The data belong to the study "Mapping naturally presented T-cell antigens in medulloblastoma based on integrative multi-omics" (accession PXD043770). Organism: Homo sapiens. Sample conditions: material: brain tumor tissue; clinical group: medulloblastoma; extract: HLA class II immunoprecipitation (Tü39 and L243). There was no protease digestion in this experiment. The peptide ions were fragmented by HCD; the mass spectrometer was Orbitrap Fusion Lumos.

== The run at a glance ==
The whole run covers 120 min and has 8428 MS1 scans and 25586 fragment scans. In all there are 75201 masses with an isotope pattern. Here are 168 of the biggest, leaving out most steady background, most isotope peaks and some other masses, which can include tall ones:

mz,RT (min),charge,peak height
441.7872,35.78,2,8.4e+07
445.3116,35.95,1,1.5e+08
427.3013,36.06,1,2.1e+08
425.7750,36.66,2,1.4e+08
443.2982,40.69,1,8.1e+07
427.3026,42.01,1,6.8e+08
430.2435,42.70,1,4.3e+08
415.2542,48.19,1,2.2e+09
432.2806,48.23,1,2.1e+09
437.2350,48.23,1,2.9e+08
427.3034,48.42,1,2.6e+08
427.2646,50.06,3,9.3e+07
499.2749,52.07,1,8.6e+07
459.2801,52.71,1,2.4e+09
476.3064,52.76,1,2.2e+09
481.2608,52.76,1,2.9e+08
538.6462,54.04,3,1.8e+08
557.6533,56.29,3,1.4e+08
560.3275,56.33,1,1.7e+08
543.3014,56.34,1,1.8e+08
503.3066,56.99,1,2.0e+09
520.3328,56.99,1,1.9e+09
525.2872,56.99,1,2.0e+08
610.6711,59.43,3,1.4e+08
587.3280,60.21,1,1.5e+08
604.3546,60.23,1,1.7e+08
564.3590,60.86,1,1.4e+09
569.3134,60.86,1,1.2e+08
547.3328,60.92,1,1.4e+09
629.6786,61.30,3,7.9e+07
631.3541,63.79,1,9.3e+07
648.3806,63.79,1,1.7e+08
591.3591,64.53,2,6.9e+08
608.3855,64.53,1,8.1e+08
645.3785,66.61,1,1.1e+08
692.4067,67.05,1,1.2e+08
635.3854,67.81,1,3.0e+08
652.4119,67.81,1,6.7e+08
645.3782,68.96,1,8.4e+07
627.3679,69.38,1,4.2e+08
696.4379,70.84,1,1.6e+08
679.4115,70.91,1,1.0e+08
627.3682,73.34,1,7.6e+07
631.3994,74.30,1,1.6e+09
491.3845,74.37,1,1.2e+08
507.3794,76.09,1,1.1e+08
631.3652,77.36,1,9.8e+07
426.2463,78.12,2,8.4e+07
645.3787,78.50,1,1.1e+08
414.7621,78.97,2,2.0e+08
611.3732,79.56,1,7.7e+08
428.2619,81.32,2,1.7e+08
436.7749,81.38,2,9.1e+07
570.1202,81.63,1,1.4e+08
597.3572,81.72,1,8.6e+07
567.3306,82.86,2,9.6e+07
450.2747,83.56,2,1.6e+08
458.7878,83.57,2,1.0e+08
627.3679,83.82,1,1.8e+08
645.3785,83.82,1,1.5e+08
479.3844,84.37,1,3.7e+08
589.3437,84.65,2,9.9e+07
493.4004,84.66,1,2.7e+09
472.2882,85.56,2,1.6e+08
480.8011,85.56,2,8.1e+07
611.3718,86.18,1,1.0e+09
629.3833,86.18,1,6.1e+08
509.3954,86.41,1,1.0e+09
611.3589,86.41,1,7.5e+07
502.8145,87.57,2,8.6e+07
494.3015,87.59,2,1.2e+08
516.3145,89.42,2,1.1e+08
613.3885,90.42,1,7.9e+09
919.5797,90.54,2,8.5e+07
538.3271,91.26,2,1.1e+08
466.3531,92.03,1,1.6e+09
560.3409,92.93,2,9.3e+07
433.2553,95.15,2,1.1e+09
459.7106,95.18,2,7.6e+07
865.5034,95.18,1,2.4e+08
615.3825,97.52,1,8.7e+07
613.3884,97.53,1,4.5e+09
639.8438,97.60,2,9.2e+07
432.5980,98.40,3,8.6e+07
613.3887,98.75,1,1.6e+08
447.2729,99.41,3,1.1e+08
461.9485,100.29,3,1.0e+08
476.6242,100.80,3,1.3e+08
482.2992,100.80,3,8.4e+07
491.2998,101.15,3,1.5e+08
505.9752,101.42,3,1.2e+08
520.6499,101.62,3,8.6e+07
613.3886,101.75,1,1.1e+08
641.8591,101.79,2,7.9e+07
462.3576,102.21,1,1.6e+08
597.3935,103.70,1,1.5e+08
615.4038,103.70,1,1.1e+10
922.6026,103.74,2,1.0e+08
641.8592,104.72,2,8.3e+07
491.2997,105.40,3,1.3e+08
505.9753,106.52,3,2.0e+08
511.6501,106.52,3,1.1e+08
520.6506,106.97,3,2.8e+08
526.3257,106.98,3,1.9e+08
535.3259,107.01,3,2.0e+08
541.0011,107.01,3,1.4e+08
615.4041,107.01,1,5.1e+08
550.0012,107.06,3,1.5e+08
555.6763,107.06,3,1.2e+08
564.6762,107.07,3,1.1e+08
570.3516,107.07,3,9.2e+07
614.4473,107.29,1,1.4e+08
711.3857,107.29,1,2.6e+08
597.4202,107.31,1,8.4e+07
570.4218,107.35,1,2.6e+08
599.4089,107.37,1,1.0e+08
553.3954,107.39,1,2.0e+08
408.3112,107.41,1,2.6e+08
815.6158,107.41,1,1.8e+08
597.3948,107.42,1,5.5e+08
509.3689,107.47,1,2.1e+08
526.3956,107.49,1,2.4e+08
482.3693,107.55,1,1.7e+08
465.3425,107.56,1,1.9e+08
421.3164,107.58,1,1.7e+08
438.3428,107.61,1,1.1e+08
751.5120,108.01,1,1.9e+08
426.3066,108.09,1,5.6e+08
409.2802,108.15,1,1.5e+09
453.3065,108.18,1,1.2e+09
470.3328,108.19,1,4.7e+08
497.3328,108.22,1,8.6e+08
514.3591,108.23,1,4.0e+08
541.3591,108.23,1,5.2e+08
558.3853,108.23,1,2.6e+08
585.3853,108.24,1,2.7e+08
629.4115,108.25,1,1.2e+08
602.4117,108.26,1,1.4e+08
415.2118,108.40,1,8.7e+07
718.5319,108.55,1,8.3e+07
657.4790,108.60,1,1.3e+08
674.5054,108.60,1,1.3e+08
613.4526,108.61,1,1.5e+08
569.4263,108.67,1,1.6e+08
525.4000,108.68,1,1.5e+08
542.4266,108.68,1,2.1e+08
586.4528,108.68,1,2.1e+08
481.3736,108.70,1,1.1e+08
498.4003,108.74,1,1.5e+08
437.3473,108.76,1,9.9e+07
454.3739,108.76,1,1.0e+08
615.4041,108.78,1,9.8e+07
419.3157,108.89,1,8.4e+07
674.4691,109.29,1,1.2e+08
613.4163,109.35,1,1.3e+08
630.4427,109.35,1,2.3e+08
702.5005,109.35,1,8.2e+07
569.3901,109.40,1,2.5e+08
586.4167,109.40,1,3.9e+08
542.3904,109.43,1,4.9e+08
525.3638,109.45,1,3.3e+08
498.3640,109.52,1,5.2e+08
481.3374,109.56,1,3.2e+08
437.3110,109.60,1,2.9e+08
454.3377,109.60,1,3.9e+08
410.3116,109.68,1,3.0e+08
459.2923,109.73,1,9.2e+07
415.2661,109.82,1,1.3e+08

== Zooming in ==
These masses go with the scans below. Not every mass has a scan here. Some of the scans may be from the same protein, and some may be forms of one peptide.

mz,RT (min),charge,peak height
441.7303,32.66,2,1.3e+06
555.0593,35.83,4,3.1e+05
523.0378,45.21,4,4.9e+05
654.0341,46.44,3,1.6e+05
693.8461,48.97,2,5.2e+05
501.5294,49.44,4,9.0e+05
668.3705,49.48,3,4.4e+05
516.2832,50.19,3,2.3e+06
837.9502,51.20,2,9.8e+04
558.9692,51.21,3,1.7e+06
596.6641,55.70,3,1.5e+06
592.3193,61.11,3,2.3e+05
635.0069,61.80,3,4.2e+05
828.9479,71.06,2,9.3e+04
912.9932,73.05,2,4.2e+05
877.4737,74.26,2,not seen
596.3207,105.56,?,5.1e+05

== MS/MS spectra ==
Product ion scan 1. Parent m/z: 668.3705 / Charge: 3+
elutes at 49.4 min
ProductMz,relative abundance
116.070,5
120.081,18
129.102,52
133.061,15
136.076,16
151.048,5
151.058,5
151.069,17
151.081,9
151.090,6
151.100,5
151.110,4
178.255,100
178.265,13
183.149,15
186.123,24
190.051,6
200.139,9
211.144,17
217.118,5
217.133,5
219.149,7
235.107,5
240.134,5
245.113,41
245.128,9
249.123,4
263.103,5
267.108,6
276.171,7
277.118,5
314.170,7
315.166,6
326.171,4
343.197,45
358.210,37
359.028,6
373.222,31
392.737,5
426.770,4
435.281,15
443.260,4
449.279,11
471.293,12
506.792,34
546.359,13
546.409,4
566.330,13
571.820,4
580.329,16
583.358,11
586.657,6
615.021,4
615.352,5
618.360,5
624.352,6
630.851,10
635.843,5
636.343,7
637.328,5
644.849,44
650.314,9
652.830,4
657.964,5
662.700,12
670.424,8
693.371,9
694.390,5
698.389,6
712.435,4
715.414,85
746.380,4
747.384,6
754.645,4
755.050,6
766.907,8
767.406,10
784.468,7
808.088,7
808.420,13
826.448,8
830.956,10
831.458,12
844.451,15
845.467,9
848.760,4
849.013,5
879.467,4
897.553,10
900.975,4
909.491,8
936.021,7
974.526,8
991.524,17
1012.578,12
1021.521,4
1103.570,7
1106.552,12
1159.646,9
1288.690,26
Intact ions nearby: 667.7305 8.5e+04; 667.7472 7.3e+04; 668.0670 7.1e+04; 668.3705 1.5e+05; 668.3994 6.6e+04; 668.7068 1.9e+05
What each peak is:
* 120.081 = imm(F)
* 133.061 = y1
* 183.149 = internal PI-CO
* 186.123 = b2
* 211.144 = internal PI
* 217.133 = internal PF-CO
* 235.107 = internal DF-CO
* 245.128 = internal PF
* 249.123 = internal FE-CO
* 263.103 = internal DF
* 276.171 = internal FK
* 277.118 = internal FE
* 315.166 = b3
* 326.171 = y3-NH3
* 343.197 = y3
* 358.210 = y6++
* 373.222 = internal PFK
* 392.737 = b7++
* 443.260 = b4
* 449.279 = b8++
* 471.293 = y4
* 506.792 = b9++
* 580.329 = b10++
* 583.358 = internal PFKPI
* 618.360 = y5
* 635.843 = b11-H2O++
* 636.343 = b11-H2O++ isotope
* 644.849 = b11++
* 662.700 = prec-NH3+++
* 670.424 = b6
* 693.371 = b12++
* 698.389 = y6-NH3
* 715.414 = y6
* 766.907 = b13++
* 767.406 = b13++ isotope
* 784.468 = b7
* 826.448 = y7-H2O
* 830.956 = b14++
* 831.458 = b14++ isotope
* 844.451 = y7
* 897.553 = b8
* 900.975 = y15-NH3++
* 909.491 = y15++
* 936.021 = b16++
* 991.524 = y8
* 1012.578 = b9
* 1106.552 = y9
* 1159.646 = b10
* 1288.690 = b11
Candidate: GKEKKVNIDFEPFKPIN
Probability: 99%
Also possible: none

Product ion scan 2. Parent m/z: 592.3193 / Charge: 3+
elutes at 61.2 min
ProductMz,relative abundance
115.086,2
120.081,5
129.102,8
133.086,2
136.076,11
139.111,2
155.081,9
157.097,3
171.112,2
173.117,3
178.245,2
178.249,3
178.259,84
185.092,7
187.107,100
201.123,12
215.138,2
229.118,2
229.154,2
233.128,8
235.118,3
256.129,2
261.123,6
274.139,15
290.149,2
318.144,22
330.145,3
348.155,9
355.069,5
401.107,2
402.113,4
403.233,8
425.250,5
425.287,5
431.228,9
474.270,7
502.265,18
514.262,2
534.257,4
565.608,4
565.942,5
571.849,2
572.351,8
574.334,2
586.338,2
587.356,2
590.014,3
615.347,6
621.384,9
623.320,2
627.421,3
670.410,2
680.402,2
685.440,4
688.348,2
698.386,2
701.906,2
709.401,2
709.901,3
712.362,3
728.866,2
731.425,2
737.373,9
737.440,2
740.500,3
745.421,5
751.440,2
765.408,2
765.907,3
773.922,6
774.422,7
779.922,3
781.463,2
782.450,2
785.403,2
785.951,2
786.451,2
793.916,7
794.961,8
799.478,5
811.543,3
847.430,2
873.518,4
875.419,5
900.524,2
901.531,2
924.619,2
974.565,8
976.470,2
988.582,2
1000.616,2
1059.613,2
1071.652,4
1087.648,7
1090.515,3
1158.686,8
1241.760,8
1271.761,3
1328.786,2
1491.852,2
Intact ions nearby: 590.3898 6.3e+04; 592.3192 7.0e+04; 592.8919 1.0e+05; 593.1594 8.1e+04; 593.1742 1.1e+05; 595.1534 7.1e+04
What each peak is:
* 136.076 = imm(Y)
* 171.112 = y2-H2O
* 201.123 = a2
* 229.118 = b2
* 514.262 = b4
* 572.351 = y5
* 685.440 = y6
* 709.401 = y12++
* 712.362 = b6
* 728.866 = b12-NH3++
* 737.373 = b12++
* 765.408 = y13-NH3++
* 765.907 = y13-NH3++ isotope
* 773.922 = y13++
* 774.422 = y13++ isotope
* 782.450 = y7-NH3
* 785.403 = b13-NH3++
* 793.916 = b13++
* 799.478 = y7
* 847.430 = a7
* 875.419 = b7
* 900.524 = y8
* 901.531 = y8 isotope
* 976.470 = b8
* 1090.515 = b9
Candidate: DIERPTYTNLNRLIG
Probability: 90%
Also possible: none

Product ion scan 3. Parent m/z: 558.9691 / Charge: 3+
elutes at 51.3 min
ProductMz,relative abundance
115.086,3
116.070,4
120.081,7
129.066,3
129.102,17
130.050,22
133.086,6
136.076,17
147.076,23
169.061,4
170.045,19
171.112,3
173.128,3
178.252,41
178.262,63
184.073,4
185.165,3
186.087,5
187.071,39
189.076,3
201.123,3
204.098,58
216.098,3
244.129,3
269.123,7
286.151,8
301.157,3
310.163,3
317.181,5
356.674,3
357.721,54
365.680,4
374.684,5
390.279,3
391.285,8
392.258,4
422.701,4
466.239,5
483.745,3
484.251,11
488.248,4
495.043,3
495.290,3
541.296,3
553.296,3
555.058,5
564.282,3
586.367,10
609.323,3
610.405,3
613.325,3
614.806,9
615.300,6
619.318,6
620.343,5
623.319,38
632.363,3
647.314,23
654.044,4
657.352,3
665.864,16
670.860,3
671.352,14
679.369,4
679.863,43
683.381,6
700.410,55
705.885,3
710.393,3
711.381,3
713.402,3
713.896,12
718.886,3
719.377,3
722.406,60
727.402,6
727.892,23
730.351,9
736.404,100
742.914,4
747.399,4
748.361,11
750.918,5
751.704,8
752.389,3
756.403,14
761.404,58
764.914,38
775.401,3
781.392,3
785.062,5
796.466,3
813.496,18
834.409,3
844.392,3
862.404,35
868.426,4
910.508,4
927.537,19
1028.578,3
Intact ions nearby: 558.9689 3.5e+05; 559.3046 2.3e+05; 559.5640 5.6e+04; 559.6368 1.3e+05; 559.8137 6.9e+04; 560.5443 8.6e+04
What each peak is:
* 129.066 = y1-H2O
* 130.050 = y1-NH3
* 136.076 = imm(Y)
* 147.076 = y1
* 171.112 = internal IG
* 186.087 = y2-H2O
* 187.071 = y2-NH3
* 204.098 = y2
* 216.098 = internal TN
* 269.123 = b2-NH3
* 286.151 = b2
* 317.181 = y3
* 365.680 = b6-H2O++
* 374.684 = b6++
* 422.701 = b7-H2O++
* 466.239 = b4-H2O
* 484.251 = b4
* 488.248 = b8++
* 553.296 = prec-NH3+++
* 586.367 = y5
* 614.806 = b10-NH3++
* 619.318 = a5
* 623.319 = b10++
* 647.314 = b5
* 670.860 = b11-H2O++
* 671.352 = b11-NH3++
* 679.863 = b11++
* 683.381 = y6-NH3
* 700.410 = y6
* 727.402 = b12-H2O++
* 727.892 = b12-NH3++
* 730.351 = b6-H2O
* 736.404 = b12++
* 748.361 = b6
* 756.403 = b13-NH3++
* 764.914 = b13++
* 796.466 = y7-NH3
* 813.496 = y7
* 834.409 = a7
* 844.392 = b7-H2O
* 862.404 = b7
* 910.508 = y8-NH3
* 927.537 = y8
* 1028.578 = y9
Candidate: ERPTYTNLNRLIGQ
Probability: 99%
Also possible: none

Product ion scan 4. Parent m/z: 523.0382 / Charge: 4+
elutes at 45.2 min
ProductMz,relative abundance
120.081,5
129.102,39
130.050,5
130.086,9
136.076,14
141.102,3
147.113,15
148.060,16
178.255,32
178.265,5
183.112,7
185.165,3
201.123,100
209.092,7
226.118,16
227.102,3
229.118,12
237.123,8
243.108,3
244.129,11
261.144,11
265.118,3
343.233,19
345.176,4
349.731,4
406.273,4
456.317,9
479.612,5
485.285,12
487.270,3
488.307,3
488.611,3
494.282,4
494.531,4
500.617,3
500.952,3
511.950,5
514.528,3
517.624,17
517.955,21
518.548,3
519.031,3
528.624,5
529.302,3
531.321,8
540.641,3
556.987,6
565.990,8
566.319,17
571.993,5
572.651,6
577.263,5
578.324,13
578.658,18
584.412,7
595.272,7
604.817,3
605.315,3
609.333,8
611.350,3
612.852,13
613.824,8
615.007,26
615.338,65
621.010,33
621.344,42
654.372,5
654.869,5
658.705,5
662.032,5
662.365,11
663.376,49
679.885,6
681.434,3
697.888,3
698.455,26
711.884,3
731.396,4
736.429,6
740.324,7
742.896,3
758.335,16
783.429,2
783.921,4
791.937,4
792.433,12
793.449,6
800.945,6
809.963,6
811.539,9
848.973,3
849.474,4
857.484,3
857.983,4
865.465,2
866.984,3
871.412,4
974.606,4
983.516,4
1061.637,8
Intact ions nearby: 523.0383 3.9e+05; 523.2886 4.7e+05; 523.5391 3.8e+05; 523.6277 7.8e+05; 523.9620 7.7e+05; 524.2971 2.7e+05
What each peak is:
* 120.081 = imm(F)
* 130.050 = y1-H2O
* 148.060 = y1
* 201.123 = a2
* 229.118 = b2
* 261.144 = y2
* 487.270 = y8++
* 488.307 = y4
* 494.282 = b8++
* 578.324 = y14+++
* 578.658 = y14+++ isotope
* 621.010 = y15+++
* 621.344 = y15+++ isotope
* 658.705 = y16+++
* 731.396 = y6
* 736.429 = y12++
* 809.963 = y13++
* 857.983 = y14-H2O++
* 865.465 = b14++
* 866.984 = y14++
Candidate: DLQNFLKKENKNEKVIE
Probability: 99%
Also possible: none

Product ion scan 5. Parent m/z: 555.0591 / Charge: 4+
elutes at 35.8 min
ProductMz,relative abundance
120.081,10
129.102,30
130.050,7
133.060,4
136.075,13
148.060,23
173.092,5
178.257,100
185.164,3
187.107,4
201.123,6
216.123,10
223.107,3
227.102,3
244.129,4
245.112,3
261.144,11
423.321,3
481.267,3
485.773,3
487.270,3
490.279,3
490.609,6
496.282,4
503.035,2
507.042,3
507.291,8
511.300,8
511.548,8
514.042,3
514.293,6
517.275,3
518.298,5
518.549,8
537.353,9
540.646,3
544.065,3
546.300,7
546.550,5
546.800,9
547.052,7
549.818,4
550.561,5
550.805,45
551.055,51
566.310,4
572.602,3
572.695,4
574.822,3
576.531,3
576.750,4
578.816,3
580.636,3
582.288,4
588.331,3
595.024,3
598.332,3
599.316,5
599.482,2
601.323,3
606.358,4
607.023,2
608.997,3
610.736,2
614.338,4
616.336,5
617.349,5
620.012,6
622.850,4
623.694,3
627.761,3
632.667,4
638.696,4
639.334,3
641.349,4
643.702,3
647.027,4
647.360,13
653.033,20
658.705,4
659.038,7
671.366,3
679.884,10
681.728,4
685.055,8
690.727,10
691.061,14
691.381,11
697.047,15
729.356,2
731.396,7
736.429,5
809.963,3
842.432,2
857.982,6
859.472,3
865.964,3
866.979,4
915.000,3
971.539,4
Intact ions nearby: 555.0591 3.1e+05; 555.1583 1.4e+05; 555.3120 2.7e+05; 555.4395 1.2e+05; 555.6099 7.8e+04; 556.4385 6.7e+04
Compared with scan 4, this peptide measures about 128.08 Da heavier. Shared peaks include that scan's y1, y2, y6, y8++, y12++, y13++, y14++ and y16+++.
What each peak is:
* 120.081 = imm(F)
* 130.050 = y1-H2O
* 148.060 = y1
* 227.102 = b2-NH3
* 244.129 = b2
* 261.144 = y2
* 485.773 = b8-NH3++
* 487.270 = y8++
* 496.282 = b12+++
* 549.818 = b9-NH3++
* 550.561 = prec-H2O++++
* 550.805 = prec-NH3++++
* 551.055 = prec-NH3++++ isotope
* 582.288 = b5-NH3
* 599.316 = b5
* 614.338 = b10-NH3++
* 617.349 = y5
* 620.012 = b15+++
* 622.850 = b10++
* 653.033 = b16+++
* 658.705 = y16+++
* 659.038 = y16+++ isotope
* 671.366 = b11-NH3++
* 679.884 = b11++
* 690.727 = b17+++
* 691.061 = b17+++ isotope
* 697.047 = y17+++
* 729.356 = b6-NH3
* 731.396 = y6
* 736.429 = y12++
* 809.963 = y13++
* 842.432 = b7-NH3
* 857.982 = y14-H2O++
* 859.472 = b7
* 866.979 = y14++
Candidate: KDLQNFLKKENKNEKVIE
Probability: 99%
Also possible: none

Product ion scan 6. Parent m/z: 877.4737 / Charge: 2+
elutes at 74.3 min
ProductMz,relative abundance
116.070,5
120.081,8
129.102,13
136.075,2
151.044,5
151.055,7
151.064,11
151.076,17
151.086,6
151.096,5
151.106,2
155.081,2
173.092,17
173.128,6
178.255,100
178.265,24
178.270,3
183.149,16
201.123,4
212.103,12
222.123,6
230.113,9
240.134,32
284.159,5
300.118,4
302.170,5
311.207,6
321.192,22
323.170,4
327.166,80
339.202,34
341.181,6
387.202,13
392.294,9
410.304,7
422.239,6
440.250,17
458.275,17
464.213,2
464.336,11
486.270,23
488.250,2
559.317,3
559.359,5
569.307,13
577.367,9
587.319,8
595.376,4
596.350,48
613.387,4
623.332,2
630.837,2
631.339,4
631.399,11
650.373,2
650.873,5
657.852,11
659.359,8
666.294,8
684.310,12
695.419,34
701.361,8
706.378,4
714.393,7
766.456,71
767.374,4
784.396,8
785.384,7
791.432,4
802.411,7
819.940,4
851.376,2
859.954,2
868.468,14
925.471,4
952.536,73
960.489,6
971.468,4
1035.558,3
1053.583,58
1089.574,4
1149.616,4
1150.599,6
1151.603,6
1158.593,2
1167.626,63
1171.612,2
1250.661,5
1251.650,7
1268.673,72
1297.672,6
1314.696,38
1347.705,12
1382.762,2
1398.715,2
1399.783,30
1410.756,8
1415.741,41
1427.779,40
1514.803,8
What each peak is:
* 116.070 = y1
* 120.081 = imm(F)
* 155.081 = y2-H2O
* 173.092 = y2
* 212.103 = y3-H2O
* 222.123 = b2-H2O
* 230.113 = y3
* 240.134 = b2
* 311.207 = a3
* 321.192 = b3-H2O
* 327.166 = y4
* 339.202 = b3
* 440.250 = y5
* 458.275 = a4
* 464.213 = internal FTNT
* 486.270 = b4
* 569.307 = b5-H2O
* 587.319 = b5
* 596.350 = y6
* 657.852 = b11++
* 695.419 = y7
* 701.361 = b6
* 714.393 = b12++
* 766.456 = y8
* 784.396 = b7-H2O
* 785.384 = b7-NH3
* 791.432 = b14++
* 802.411 = b7
* 819.940 = b15++
* 868.468 = prec-H2O++
* 952.536 = y9
* 971.468 = b8-NH3
* 1053.583 = y10
* 1149.616 = y11-H2O
* 1150.599 = y11-NH3
* 1151.603 = y11-NH3 isotope
* 1158.593 = b10
* 1167.626 = y11
* 1250.661 = y12-H2O
* 1251.650 = y12-NH3
* 1268.673 = y12
* 1297.672 = b11-NH3
* 1314.696 = b11
* 1398.715 = y13-NH3
* 1399.783 = a12
* 1410.756 = b12-NH3
* 1415.741 = y13
* 1427.779 = b12
* 1514.803 = y14
Candidate: (pyro)-QKVFTNTWAVRIPGGP
Probability: 99%
Also possible: none

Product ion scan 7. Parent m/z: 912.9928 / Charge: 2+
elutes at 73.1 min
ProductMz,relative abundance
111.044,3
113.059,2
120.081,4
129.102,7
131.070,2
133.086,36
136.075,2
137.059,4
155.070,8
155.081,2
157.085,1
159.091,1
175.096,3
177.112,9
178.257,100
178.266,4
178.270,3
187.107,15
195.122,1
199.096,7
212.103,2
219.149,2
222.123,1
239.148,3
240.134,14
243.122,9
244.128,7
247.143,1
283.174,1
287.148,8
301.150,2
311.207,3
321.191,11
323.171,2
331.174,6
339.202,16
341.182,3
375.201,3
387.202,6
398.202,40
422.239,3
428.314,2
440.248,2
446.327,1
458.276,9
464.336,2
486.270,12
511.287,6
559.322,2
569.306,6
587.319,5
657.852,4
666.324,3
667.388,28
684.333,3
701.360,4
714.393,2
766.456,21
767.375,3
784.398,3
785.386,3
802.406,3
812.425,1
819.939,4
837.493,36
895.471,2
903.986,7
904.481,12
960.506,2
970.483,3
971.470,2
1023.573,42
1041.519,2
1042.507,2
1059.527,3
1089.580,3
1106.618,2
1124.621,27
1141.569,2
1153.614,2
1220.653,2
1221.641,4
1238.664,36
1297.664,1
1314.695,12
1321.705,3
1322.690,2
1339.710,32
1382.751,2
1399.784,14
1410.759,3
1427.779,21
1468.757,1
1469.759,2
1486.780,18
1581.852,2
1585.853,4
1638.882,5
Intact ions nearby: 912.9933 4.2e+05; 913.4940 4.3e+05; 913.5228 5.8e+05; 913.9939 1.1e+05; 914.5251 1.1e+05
Against scan 6, this peptide measures about 71.04 Da heavier. Shared peaks include scan 6's b5, b6, b7, b11, b11++, b12, b12++ and b15++. Moved by the same mass: scan 6's y1 to 187.107 (y2 here), y2 to 244.128 (y3 here), y3 to 301.150 (y4 here), y4 to 398.202 (y5 here), y5 to 511.287 (y6 here).
What each peak is:
* 120.081 = imm(F)
* 155.081 = internal PG
* 159.091 = imm(W)
* 187.107 = y2
* 212.103 = internal PGG
* 219.149 = internal VF-CO
* 222.123 = b2-H2O
* 240.134 = b2
* 244.128 = y3
* 247.143 = internal VF
* 301.150 = y4
* 311.207 = a3
* 321.191 = b3-H2O
* 339.202 = b3
* 398.202 = y5
* 458.276 = a4
* 486.270 = b4
* 511.287 = y6
* 559.322 = a5
* 569.306 = b5-H2O
* 587.319 = b5
* 657.852 = b11++
* 667.388 = y7
* 684.333 = b6-NH3
* 701.360 = b6
* 714.393 = b12++
* 766.456 = y8
* 784.398 = b7-H2O
* 785.386 = b7-NH3
* 802.406 = b7
* 819.939 = b15++
* 837.493 = y9
* 903.986 = prec-H2O++
* 904.481 = prec-NH3++
* 970.483 = b8-H2O
* 971.470 = b8-NH3
* 1023.573 = y10
* 1041.519 = b9-H2O
* 1042.507 = b9-NH3
* 1059.527 = b9
* 1106.618 = y11-H2O
* 1124.621 = y11
* 1141.569 = b10-NH3
* 1220.653 = y12-H2O
* 1221.641 = y12-NH3
* 1238.664 = y12
* 1297.664 = b11-NH3
* 1314.695 = b11
* 1321.705 = y13-H2O
* 1322.690 = y13-NH3
* 1339.710 = y13
* 1399.784 = a12
* 1410.759 = b12-NH3
* 1427.779 = b12
* 1468.757 = y14-H2O
* 1469.759 = y14-NH3
* 1486.780 = y14
* 1581.852 = b14
* 1585.853 = y15
* 1638.882 = b15
Candidate: (pyro)-QKVFTNTWAVRIPGGPA
Probability: 99%
Also possible: none

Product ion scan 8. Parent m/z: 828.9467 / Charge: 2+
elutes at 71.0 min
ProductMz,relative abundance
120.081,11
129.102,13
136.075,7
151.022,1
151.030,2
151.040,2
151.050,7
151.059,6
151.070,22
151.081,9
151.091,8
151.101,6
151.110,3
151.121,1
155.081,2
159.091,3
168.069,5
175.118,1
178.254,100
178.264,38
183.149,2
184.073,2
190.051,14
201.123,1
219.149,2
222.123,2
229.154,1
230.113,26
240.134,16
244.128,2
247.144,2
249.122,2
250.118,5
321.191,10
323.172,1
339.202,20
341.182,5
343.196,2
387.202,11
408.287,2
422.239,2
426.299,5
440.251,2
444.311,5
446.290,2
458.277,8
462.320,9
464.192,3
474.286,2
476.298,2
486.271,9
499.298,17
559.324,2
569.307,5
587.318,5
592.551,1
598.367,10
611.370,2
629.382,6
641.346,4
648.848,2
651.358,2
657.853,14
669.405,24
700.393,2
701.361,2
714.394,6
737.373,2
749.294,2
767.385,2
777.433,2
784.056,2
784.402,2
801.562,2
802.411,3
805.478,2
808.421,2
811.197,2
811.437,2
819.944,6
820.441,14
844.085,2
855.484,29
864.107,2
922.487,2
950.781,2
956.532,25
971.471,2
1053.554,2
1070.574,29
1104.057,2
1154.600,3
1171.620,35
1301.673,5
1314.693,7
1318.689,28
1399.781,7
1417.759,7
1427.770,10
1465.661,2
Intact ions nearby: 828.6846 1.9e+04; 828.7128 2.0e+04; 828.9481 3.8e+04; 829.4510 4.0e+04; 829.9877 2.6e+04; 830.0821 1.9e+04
Relative to scan 6, this peptide measures about 97.05 Da lighter. Shared peaks include that scan's b4, b5, b6, b7, b11, b11++, b12 and b12++. Moved by the same mass: that scan's y4 to 230.113 (y3 here), y5 to 343.196 (y4 here), y6 to 499.298 (y5 here), y7 to 598.367 (y6 here), y8 to 669.405 (y7 here).
What each peak is:
* 120.081 = imm(F)
* 155.081 = internal PG
* 159.091 = imm(W)
* 219.149 = internal VF-CO
* 222.123 = b2-H2O
* 230.113 = y3
* 240.134 = b2
* 247.144 = internal VF
* 249.122 = internal FT
* 321.191 = b3-H2O
* 339.202 = b3
* 343.196 = y4
* 458.277 = a4
* 486.271 = b4
* 499.298 = y5
* 559.324 = a5
* 569.307 = b5-H2O
* 587.318 = b5
* 598.367 = y6
* 648.848 = b11-H2O++
* 657.853 = b11++
* 669.405 = y7
* 701.361 = b6
* 714.394 = b12++
* 784.402 = b7-H2O
* 802.411 = b7
* 819.944 = prec-H2O++
* 855.484 = y8
* 956.532 = y9
* 1053.554 = y10-NH3
* 1070.574 = y10
* 1154.600 = y11-NH3
* 1171.620 = y11
* 1301.673 = y12-NH3
* 1314.693 = b11
* 1318.689 = y12
* 1399.781 = a12
* 1417.759 = y13
* 1427.770 = b12
Candidate: (pyro)-QKVFTNTWAVRIPGG
Probability: 99%
Also possible: none

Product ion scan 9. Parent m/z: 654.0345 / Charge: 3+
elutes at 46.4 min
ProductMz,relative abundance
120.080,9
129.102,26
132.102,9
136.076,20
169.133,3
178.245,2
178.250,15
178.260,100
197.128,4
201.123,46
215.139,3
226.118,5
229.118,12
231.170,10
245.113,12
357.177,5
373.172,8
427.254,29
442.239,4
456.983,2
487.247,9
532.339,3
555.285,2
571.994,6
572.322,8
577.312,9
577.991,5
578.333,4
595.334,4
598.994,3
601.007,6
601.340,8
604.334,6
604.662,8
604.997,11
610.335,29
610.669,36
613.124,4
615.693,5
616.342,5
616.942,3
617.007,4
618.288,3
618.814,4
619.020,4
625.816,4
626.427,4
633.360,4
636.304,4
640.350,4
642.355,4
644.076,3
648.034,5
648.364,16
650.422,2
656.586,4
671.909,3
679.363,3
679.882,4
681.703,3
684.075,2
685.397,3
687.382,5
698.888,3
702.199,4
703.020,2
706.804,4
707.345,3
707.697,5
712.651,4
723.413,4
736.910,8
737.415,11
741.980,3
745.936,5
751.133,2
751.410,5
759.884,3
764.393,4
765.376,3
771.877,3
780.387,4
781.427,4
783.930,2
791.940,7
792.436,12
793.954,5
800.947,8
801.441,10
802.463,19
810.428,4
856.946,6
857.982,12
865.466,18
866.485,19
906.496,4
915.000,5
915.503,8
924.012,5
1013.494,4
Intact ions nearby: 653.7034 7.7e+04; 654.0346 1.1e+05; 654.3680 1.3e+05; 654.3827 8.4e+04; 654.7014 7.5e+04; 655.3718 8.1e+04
Relative to scan 4, the neutral mass is about 129.04 Da lighter. The peaks in common include scan 4's b2 and b14++. Shifted by that mass, divided by the ion's charge: that scan's y2 to 132.102 (y1 here), y12++ to 671.909 (y11++ here), y14++ to 802.463 (y13++ here), y16+++ to 615.693 (y15+++ here).
What each peak is:
* 120.080 = imm(F)
* 132.102 = y1
* 201.123 = a2
* 229.118 = b2
* 231.170 = y2
* 357.177 = b3
* 615.693 = y15+++
* 618.288 = b5
* 648.034 = prec-H2O+++
* 648.364 = prec-NH3+++
* 671.909 = y11++
* 679.882 = b11++
* 793.954 = y13-NH3++
* 802.463 = y13++
* 856.946 = b14-NH3++
* 857.982 = y14-NH3++
* 865.466 = b14++
* 866.485 = y14++
* 906.496 = b15-NH3++
* 915.000 = b15++
* 915.503 = b15++ isotope
Candidate: DLQNFLKKENKNEKVI
Probability: 90%
Also possible: none

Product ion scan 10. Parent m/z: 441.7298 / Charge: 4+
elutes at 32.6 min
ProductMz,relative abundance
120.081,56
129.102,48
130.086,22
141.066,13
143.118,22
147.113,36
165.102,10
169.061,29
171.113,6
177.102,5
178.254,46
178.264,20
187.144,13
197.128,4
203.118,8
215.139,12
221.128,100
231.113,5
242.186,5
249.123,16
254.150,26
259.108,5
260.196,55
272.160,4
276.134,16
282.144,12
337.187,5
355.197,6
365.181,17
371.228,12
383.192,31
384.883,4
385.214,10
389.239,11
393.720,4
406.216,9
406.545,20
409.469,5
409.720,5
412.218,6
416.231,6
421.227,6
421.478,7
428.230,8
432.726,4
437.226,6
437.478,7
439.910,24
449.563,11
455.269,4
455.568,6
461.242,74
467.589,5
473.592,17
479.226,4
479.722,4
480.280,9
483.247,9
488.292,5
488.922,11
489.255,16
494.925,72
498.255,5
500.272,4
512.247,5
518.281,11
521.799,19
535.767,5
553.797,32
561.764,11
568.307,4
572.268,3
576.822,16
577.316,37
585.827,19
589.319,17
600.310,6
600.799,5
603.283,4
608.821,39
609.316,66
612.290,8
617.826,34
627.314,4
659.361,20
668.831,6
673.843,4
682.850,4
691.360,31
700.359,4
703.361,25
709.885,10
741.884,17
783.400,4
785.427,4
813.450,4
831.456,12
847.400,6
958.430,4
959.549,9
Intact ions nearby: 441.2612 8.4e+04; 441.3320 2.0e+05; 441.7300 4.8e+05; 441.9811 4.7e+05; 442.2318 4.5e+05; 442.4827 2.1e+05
What each peak is: no assignments
Candidate: no reliable match

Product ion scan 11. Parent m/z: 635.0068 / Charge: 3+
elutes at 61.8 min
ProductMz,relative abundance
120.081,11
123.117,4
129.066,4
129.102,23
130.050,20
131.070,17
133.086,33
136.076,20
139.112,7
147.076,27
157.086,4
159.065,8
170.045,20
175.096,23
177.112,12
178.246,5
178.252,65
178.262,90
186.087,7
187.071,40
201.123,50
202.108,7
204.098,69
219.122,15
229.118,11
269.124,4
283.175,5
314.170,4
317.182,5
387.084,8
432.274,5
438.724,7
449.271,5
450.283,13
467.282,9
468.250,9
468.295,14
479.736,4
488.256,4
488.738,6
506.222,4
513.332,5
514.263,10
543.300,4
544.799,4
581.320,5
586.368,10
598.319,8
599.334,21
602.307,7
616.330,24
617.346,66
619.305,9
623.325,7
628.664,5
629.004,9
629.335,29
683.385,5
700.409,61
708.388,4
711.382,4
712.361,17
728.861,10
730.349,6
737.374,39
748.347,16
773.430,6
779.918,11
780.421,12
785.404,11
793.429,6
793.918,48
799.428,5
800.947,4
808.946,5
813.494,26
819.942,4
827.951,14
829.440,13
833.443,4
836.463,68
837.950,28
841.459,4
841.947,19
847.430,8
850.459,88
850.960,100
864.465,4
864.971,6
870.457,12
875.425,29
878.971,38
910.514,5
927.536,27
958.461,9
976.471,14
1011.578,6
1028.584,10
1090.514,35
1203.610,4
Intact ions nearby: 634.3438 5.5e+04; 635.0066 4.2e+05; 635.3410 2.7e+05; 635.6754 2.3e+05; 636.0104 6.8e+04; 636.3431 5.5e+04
Compared with scan 2, the neutral mass is about 128.06 Da heavier. Recurring here: scan 2's b2, b4, b6, b7, b8, b9, b12++ and b13++. Moved by the same mass, divided by the ion's charge: that scan's y5 to 700.409 (y6 here), y6 to 813.494 (y7 here), y7 to 927.536 (y8 here), y8 to 1028.584 (y9 here), y12++ to 773.430 (y13++ here).
What each peak is:
* 129.066 = y1-H2O
* 130.050 = y1-NH3
* 136.076 = imm(Y)
* 147.076 = y1
* 186.087 = y2-H2O
* 187.071 = y2-NH3
* 201.123 = a2
* 204.098 = y2
* 229.118 = b2
* 317.182 = y3
* 479.736 = b8-H2O++
* 488.738 = b8++
* 514.263 = b4
* 586.368 = y5
* 602.307 = b10++
* 629.004 = prec-H2O+++
* 629.335 = prec-NH3+++
* 683.385 = y6-NH3
* 700.409 = y6
* 712.361 = b6
* 728.861 = b12-NH3++
* 737.374 = b12++
* 773.430 = y13++
* 785.404 = b13-NH3++
* 793.918 = b13++
* 813.494 = y7
* 829.440 = y14-NH3++
* 837.950 = y14++
* 841.459 = b14-H2O++
* 841.947 = b14-NH3++
* 847.430 = a7
* 850.459 = b14++
* 850.960 = b14++ isotope
* 870.457 = b15-NH3++
* 875.425 = b7
* 878.971 = b15++
* 910.514 = y8-NH3
* 927.536 = y8
* 958.461 = b8-H2O
* 976.471 = b8
* 1028.584 = y9
* 1090.514 = b9
* 1203.610 = b10
Candidate: DIERPTYTNLNRLIGQ
Probability: 99%
Also possible: none

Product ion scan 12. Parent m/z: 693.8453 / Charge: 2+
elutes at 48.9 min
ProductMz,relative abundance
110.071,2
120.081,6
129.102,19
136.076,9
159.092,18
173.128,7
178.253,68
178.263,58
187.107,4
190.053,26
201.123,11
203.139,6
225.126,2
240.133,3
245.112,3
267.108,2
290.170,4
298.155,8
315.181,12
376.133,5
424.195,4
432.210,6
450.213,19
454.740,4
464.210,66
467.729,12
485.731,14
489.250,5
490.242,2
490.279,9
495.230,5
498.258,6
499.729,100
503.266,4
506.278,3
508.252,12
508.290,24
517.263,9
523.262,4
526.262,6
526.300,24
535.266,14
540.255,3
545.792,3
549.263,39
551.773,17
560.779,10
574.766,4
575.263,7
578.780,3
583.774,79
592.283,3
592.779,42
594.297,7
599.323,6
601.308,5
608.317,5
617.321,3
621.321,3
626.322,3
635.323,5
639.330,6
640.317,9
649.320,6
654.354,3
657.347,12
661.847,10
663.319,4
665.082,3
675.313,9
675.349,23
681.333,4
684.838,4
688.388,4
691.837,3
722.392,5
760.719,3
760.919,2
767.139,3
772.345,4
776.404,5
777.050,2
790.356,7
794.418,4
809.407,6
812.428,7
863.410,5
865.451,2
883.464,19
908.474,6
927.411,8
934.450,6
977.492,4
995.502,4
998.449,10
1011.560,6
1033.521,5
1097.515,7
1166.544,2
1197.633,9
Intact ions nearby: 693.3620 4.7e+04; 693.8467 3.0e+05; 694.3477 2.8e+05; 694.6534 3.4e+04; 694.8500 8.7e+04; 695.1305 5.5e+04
What each peak is:
* 110.071 = imm(H)
* 159.092 = imm(W)
* 173.128 = internal SI-CO
* 187.107 = internal VS
* 190.053 = b1
* 201.123 = internal SI
* 203.139 = y2
* 290.170 = y3
* 315.181 = internal WK
* 376.133 = b2
* 464.210 = b8++
* 499.729 = b9++
* 506.278 = y11++
* 540.255 = b10-H2O++
* 549.263 = b10++
* 575.263 = b4
* 583.774 = b11-H2O++
* 592.779 = b11++
* 599.323 = y12++
* 640.317 = b12-H2O++
* 649.320 = b12++
* 654.354 = y7
* 661.847 = prec-CH4SO++
* 684.838 = prec-H2O++
* 772.345 = b7-H2O
* 790.356 = b7
* 794.418 = y9-H2O
* 812.428 = y9
* 863.410 = b8-CH4SO
* 865.451 = y10-H2O
* 883.464 = y10
* 927.411 = b8
* 934.450 = b9-CH4SO
* 998.449 = b9
* 1011.560 = y11
* 1033.521 = b10-CH4SO
* 1097.515 = b10
* 1166.544 = b11-H2O
* 1197.633 = y12
Candidate: (ac)-M(ox)WKASAGHAVSIA
Probability: 99%
Also possible: none

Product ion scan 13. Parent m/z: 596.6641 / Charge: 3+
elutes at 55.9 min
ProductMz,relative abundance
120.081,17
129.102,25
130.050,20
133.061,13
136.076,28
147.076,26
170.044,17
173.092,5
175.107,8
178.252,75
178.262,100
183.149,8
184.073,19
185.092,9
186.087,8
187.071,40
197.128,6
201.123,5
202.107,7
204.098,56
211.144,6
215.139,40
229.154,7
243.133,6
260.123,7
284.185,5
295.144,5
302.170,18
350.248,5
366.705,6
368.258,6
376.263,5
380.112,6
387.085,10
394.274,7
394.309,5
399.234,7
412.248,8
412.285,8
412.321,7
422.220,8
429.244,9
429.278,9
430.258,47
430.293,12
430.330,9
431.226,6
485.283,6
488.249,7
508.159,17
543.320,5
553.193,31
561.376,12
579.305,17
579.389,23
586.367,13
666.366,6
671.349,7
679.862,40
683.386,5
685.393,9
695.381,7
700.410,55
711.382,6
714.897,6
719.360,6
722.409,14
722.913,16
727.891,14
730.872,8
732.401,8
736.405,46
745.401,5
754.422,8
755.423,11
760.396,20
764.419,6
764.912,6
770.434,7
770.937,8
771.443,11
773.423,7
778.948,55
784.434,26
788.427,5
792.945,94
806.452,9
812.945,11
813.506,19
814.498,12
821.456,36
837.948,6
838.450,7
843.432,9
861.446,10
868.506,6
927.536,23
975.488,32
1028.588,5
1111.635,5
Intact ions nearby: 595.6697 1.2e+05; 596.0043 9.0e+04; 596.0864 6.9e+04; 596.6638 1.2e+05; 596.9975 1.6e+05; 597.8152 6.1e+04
Against scan 3, the neutral mass is about 113.08 Da heavier. The peaks in common include that scan's y1, y2, y5, y6, y8 and y9. Moved by the same mass, divided by the ion's charge: scan 3's b2 to 399.234 (b3 here), b5 to 760.396 (b6 here), b6 to 861.446 (b7 here), b6++ to 431.226 (b7++ here), b7 to 975.488 (b8 here).
What each peak is:
* 130.050 = y1-NH3
* 136.076 = imm(Y)
* 147.076 = y1
* 186.087 = y2-H2O
* 187.071 = y2-NH3
* 204.098 = y2
* 215.139 = a2
* 243.133 = b2
* 399.234 = b3
* 422.220 = b7-H2O++
* 431.226 = b7++
* 488.249 = b8++
* 586.367 = y5
* 671.349 = b11-NH3++
* 679.862 = b11++
* 683.386 = y6-NH3
* 695.381 = y12++
* 700.410 = y6
* 727.891 = b12-NH3++
* 732.401 = a6
* 736.405 = b12++
* 760.396 = b6
* 764.419 = y13-H2O++
* 764.912 = y13-NH3++
* 773.423 = y13++
* 784.434 = b13-NH3++
* 792.945 = b13++
* 812.945 = b14-NH3++
* 821.456 = b14++
* 837.948 = y14++
* 838.450 = y14++ isotope
* 843.432 = b7-H2O
* 861.446 = b7
* 927.536 = y8
* 975.488 = b8
* 1028.588 = y9
Candidate: IERPTYTNLNRLIGQ
Probability: 99%
Also possible: none

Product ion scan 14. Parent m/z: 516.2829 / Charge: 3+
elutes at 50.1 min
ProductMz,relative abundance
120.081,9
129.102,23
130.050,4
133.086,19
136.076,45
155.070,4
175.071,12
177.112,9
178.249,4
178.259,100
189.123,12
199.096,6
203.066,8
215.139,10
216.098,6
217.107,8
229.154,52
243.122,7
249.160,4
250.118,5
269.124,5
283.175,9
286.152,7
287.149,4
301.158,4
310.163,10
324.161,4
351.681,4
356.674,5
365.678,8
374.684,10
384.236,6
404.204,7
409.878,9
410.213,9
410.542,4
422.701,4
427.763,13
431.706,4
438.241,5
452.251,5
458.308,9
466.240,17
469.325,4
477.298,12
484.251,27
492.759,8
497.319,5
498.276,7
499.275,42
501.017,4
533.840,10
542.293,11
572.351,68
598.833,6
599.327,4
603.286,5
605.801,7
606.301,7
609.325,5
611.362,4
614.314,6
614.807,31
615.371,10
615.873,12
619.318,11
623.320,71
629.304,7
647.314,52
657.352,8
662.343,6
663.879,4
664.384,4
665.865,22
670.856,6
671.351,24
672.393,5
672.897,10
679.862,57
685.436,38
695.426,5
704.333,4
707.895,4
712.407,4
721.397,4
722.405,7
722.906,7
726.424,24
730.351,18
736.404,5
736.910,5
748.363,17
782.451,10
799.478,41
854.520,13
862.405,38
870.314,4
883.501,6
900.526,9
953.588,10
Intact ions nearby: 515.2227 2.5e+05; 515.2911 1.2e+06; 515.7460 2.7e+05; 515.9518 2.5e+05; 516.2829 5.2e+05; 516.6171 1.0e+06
Compared with scan 3, the neutral mass is about 128.06 Da lighter. The peaks in common include that scan's b4, b5, b6, b6++, b7, b10++, b11++ and b12++. Moved by the same mass: scan 3's y3 to 189.123 (y2 here), y5 to 458.308 (y4 here), y6 to 572.351 (y5 here), y7 to 685.436 (y6 here), y8 to 799.478 (y7 here).
What each peak is:
* 136.076 = imm(Y)
* 189.123 = y2
* 216.098 = internal TN
* 269.124 = b2-NH3
* 286.152 = b2
* 324.161 = b5++
* 365.678 = b6-H2O++
* 374.684 = b6++
* 384.236 = internal LNR
* 422.701 = b7-H2O++
* 431.706 = b7++
* 458.308 = y4
* 466.240 = b4-H2O
* 484.251 = b4
* 497.319 = internal LNRL
* 498.276 = internal NLNR
* 572.351 = y5
* 614.314 = b10-H2O++
* 614.807 = b10-NH3++
* 619.318 = a5
* 623.320 = b10++
* 629.304 = b5-H2O
* 647.314 = b5
* 670.856 = b11-H2O++
* 671.351 = b11-NH3++
* 679.862 = b11++
* 685.436 = y6
* 730.351 = b6-H2O
* 736.404 = b12++
* 736.910 = b12++ isotope
* 748.363 = b6
* 782.451 = y7-NH3
* 799.478 = y7
* 862.405 = b7
* 883.501 = y8-NH3
* 900.526 = y8
Candidate: ERPTYTNLNRLIG
Probability: 99%
Also possible: none

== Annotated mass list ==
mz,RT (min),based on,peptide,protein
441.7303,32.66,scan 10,not assigned,-
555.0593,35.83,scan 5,KDLQNFLKKENKNEKVIE,S100A9
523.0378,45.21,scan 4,DLQNFLKKENKNEKVIE,S100A9
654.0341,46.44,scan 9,DLQNFLKKENKNEKVI,S100A9
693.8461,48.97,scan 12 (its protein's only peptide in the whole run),(ac)-M(ox)WKASAGHAVSIA,CTTN (rests on one peptide)
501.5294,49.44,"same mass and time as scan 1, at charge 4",GKEKKVNIDFEPFKPIN,ETF1
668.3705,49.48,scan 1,GKEKKVNIDFEPFKPIN,ETF1
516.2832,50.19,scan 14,ERPTYTNLNRLIG,TUBA1A (or a close relative)
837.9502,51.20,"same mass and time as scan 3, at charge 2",ERPTYTNLNRLIGQ,TUBA1A (or a close relative)
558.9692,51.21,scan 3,ERPTYTNLNRLIGQ,TUBA1A (or a close relative)
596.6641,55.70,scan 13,IERPTYTNLNRLIGQ,TUBA1A (or a close relative)
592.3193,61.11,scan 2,DIERPTYTNLNRLIG,TUBA1A (or a close relative)
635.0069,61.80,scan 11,DIERPTYTNLNRLIGQ,TUBA1A (or a close relative)
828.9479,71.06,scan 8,(pyro)-QKVFTNTWAVRIPGG,FURIN
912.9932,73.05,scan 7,(pyro)-QKVFTNTWAVRIPGGPA,FURIN
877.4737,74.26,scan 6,(pyro)-QKVFTNTWAVRIPGGP,FURIN
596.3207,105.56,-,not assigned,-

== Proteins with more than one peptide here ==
- Scans 2, 3, 11, 13 and 14: 5 peptides of Tubulin alpha-1A chain (TUBA1A, Q71U36). These scans cover residues 218-233 of its 451 residues. Each could also come from a close relative.
- Scans 4, 5 and 9: 3 peptides of Protein S100-A9 (S100A9, P06702). These scans cover residues 43-60 of its 114 residues.
- Scans 6, 7 and 8: 3 peptides of Furin (FURIN, P09958). These scans cover residues 27-43 of its 794 residues.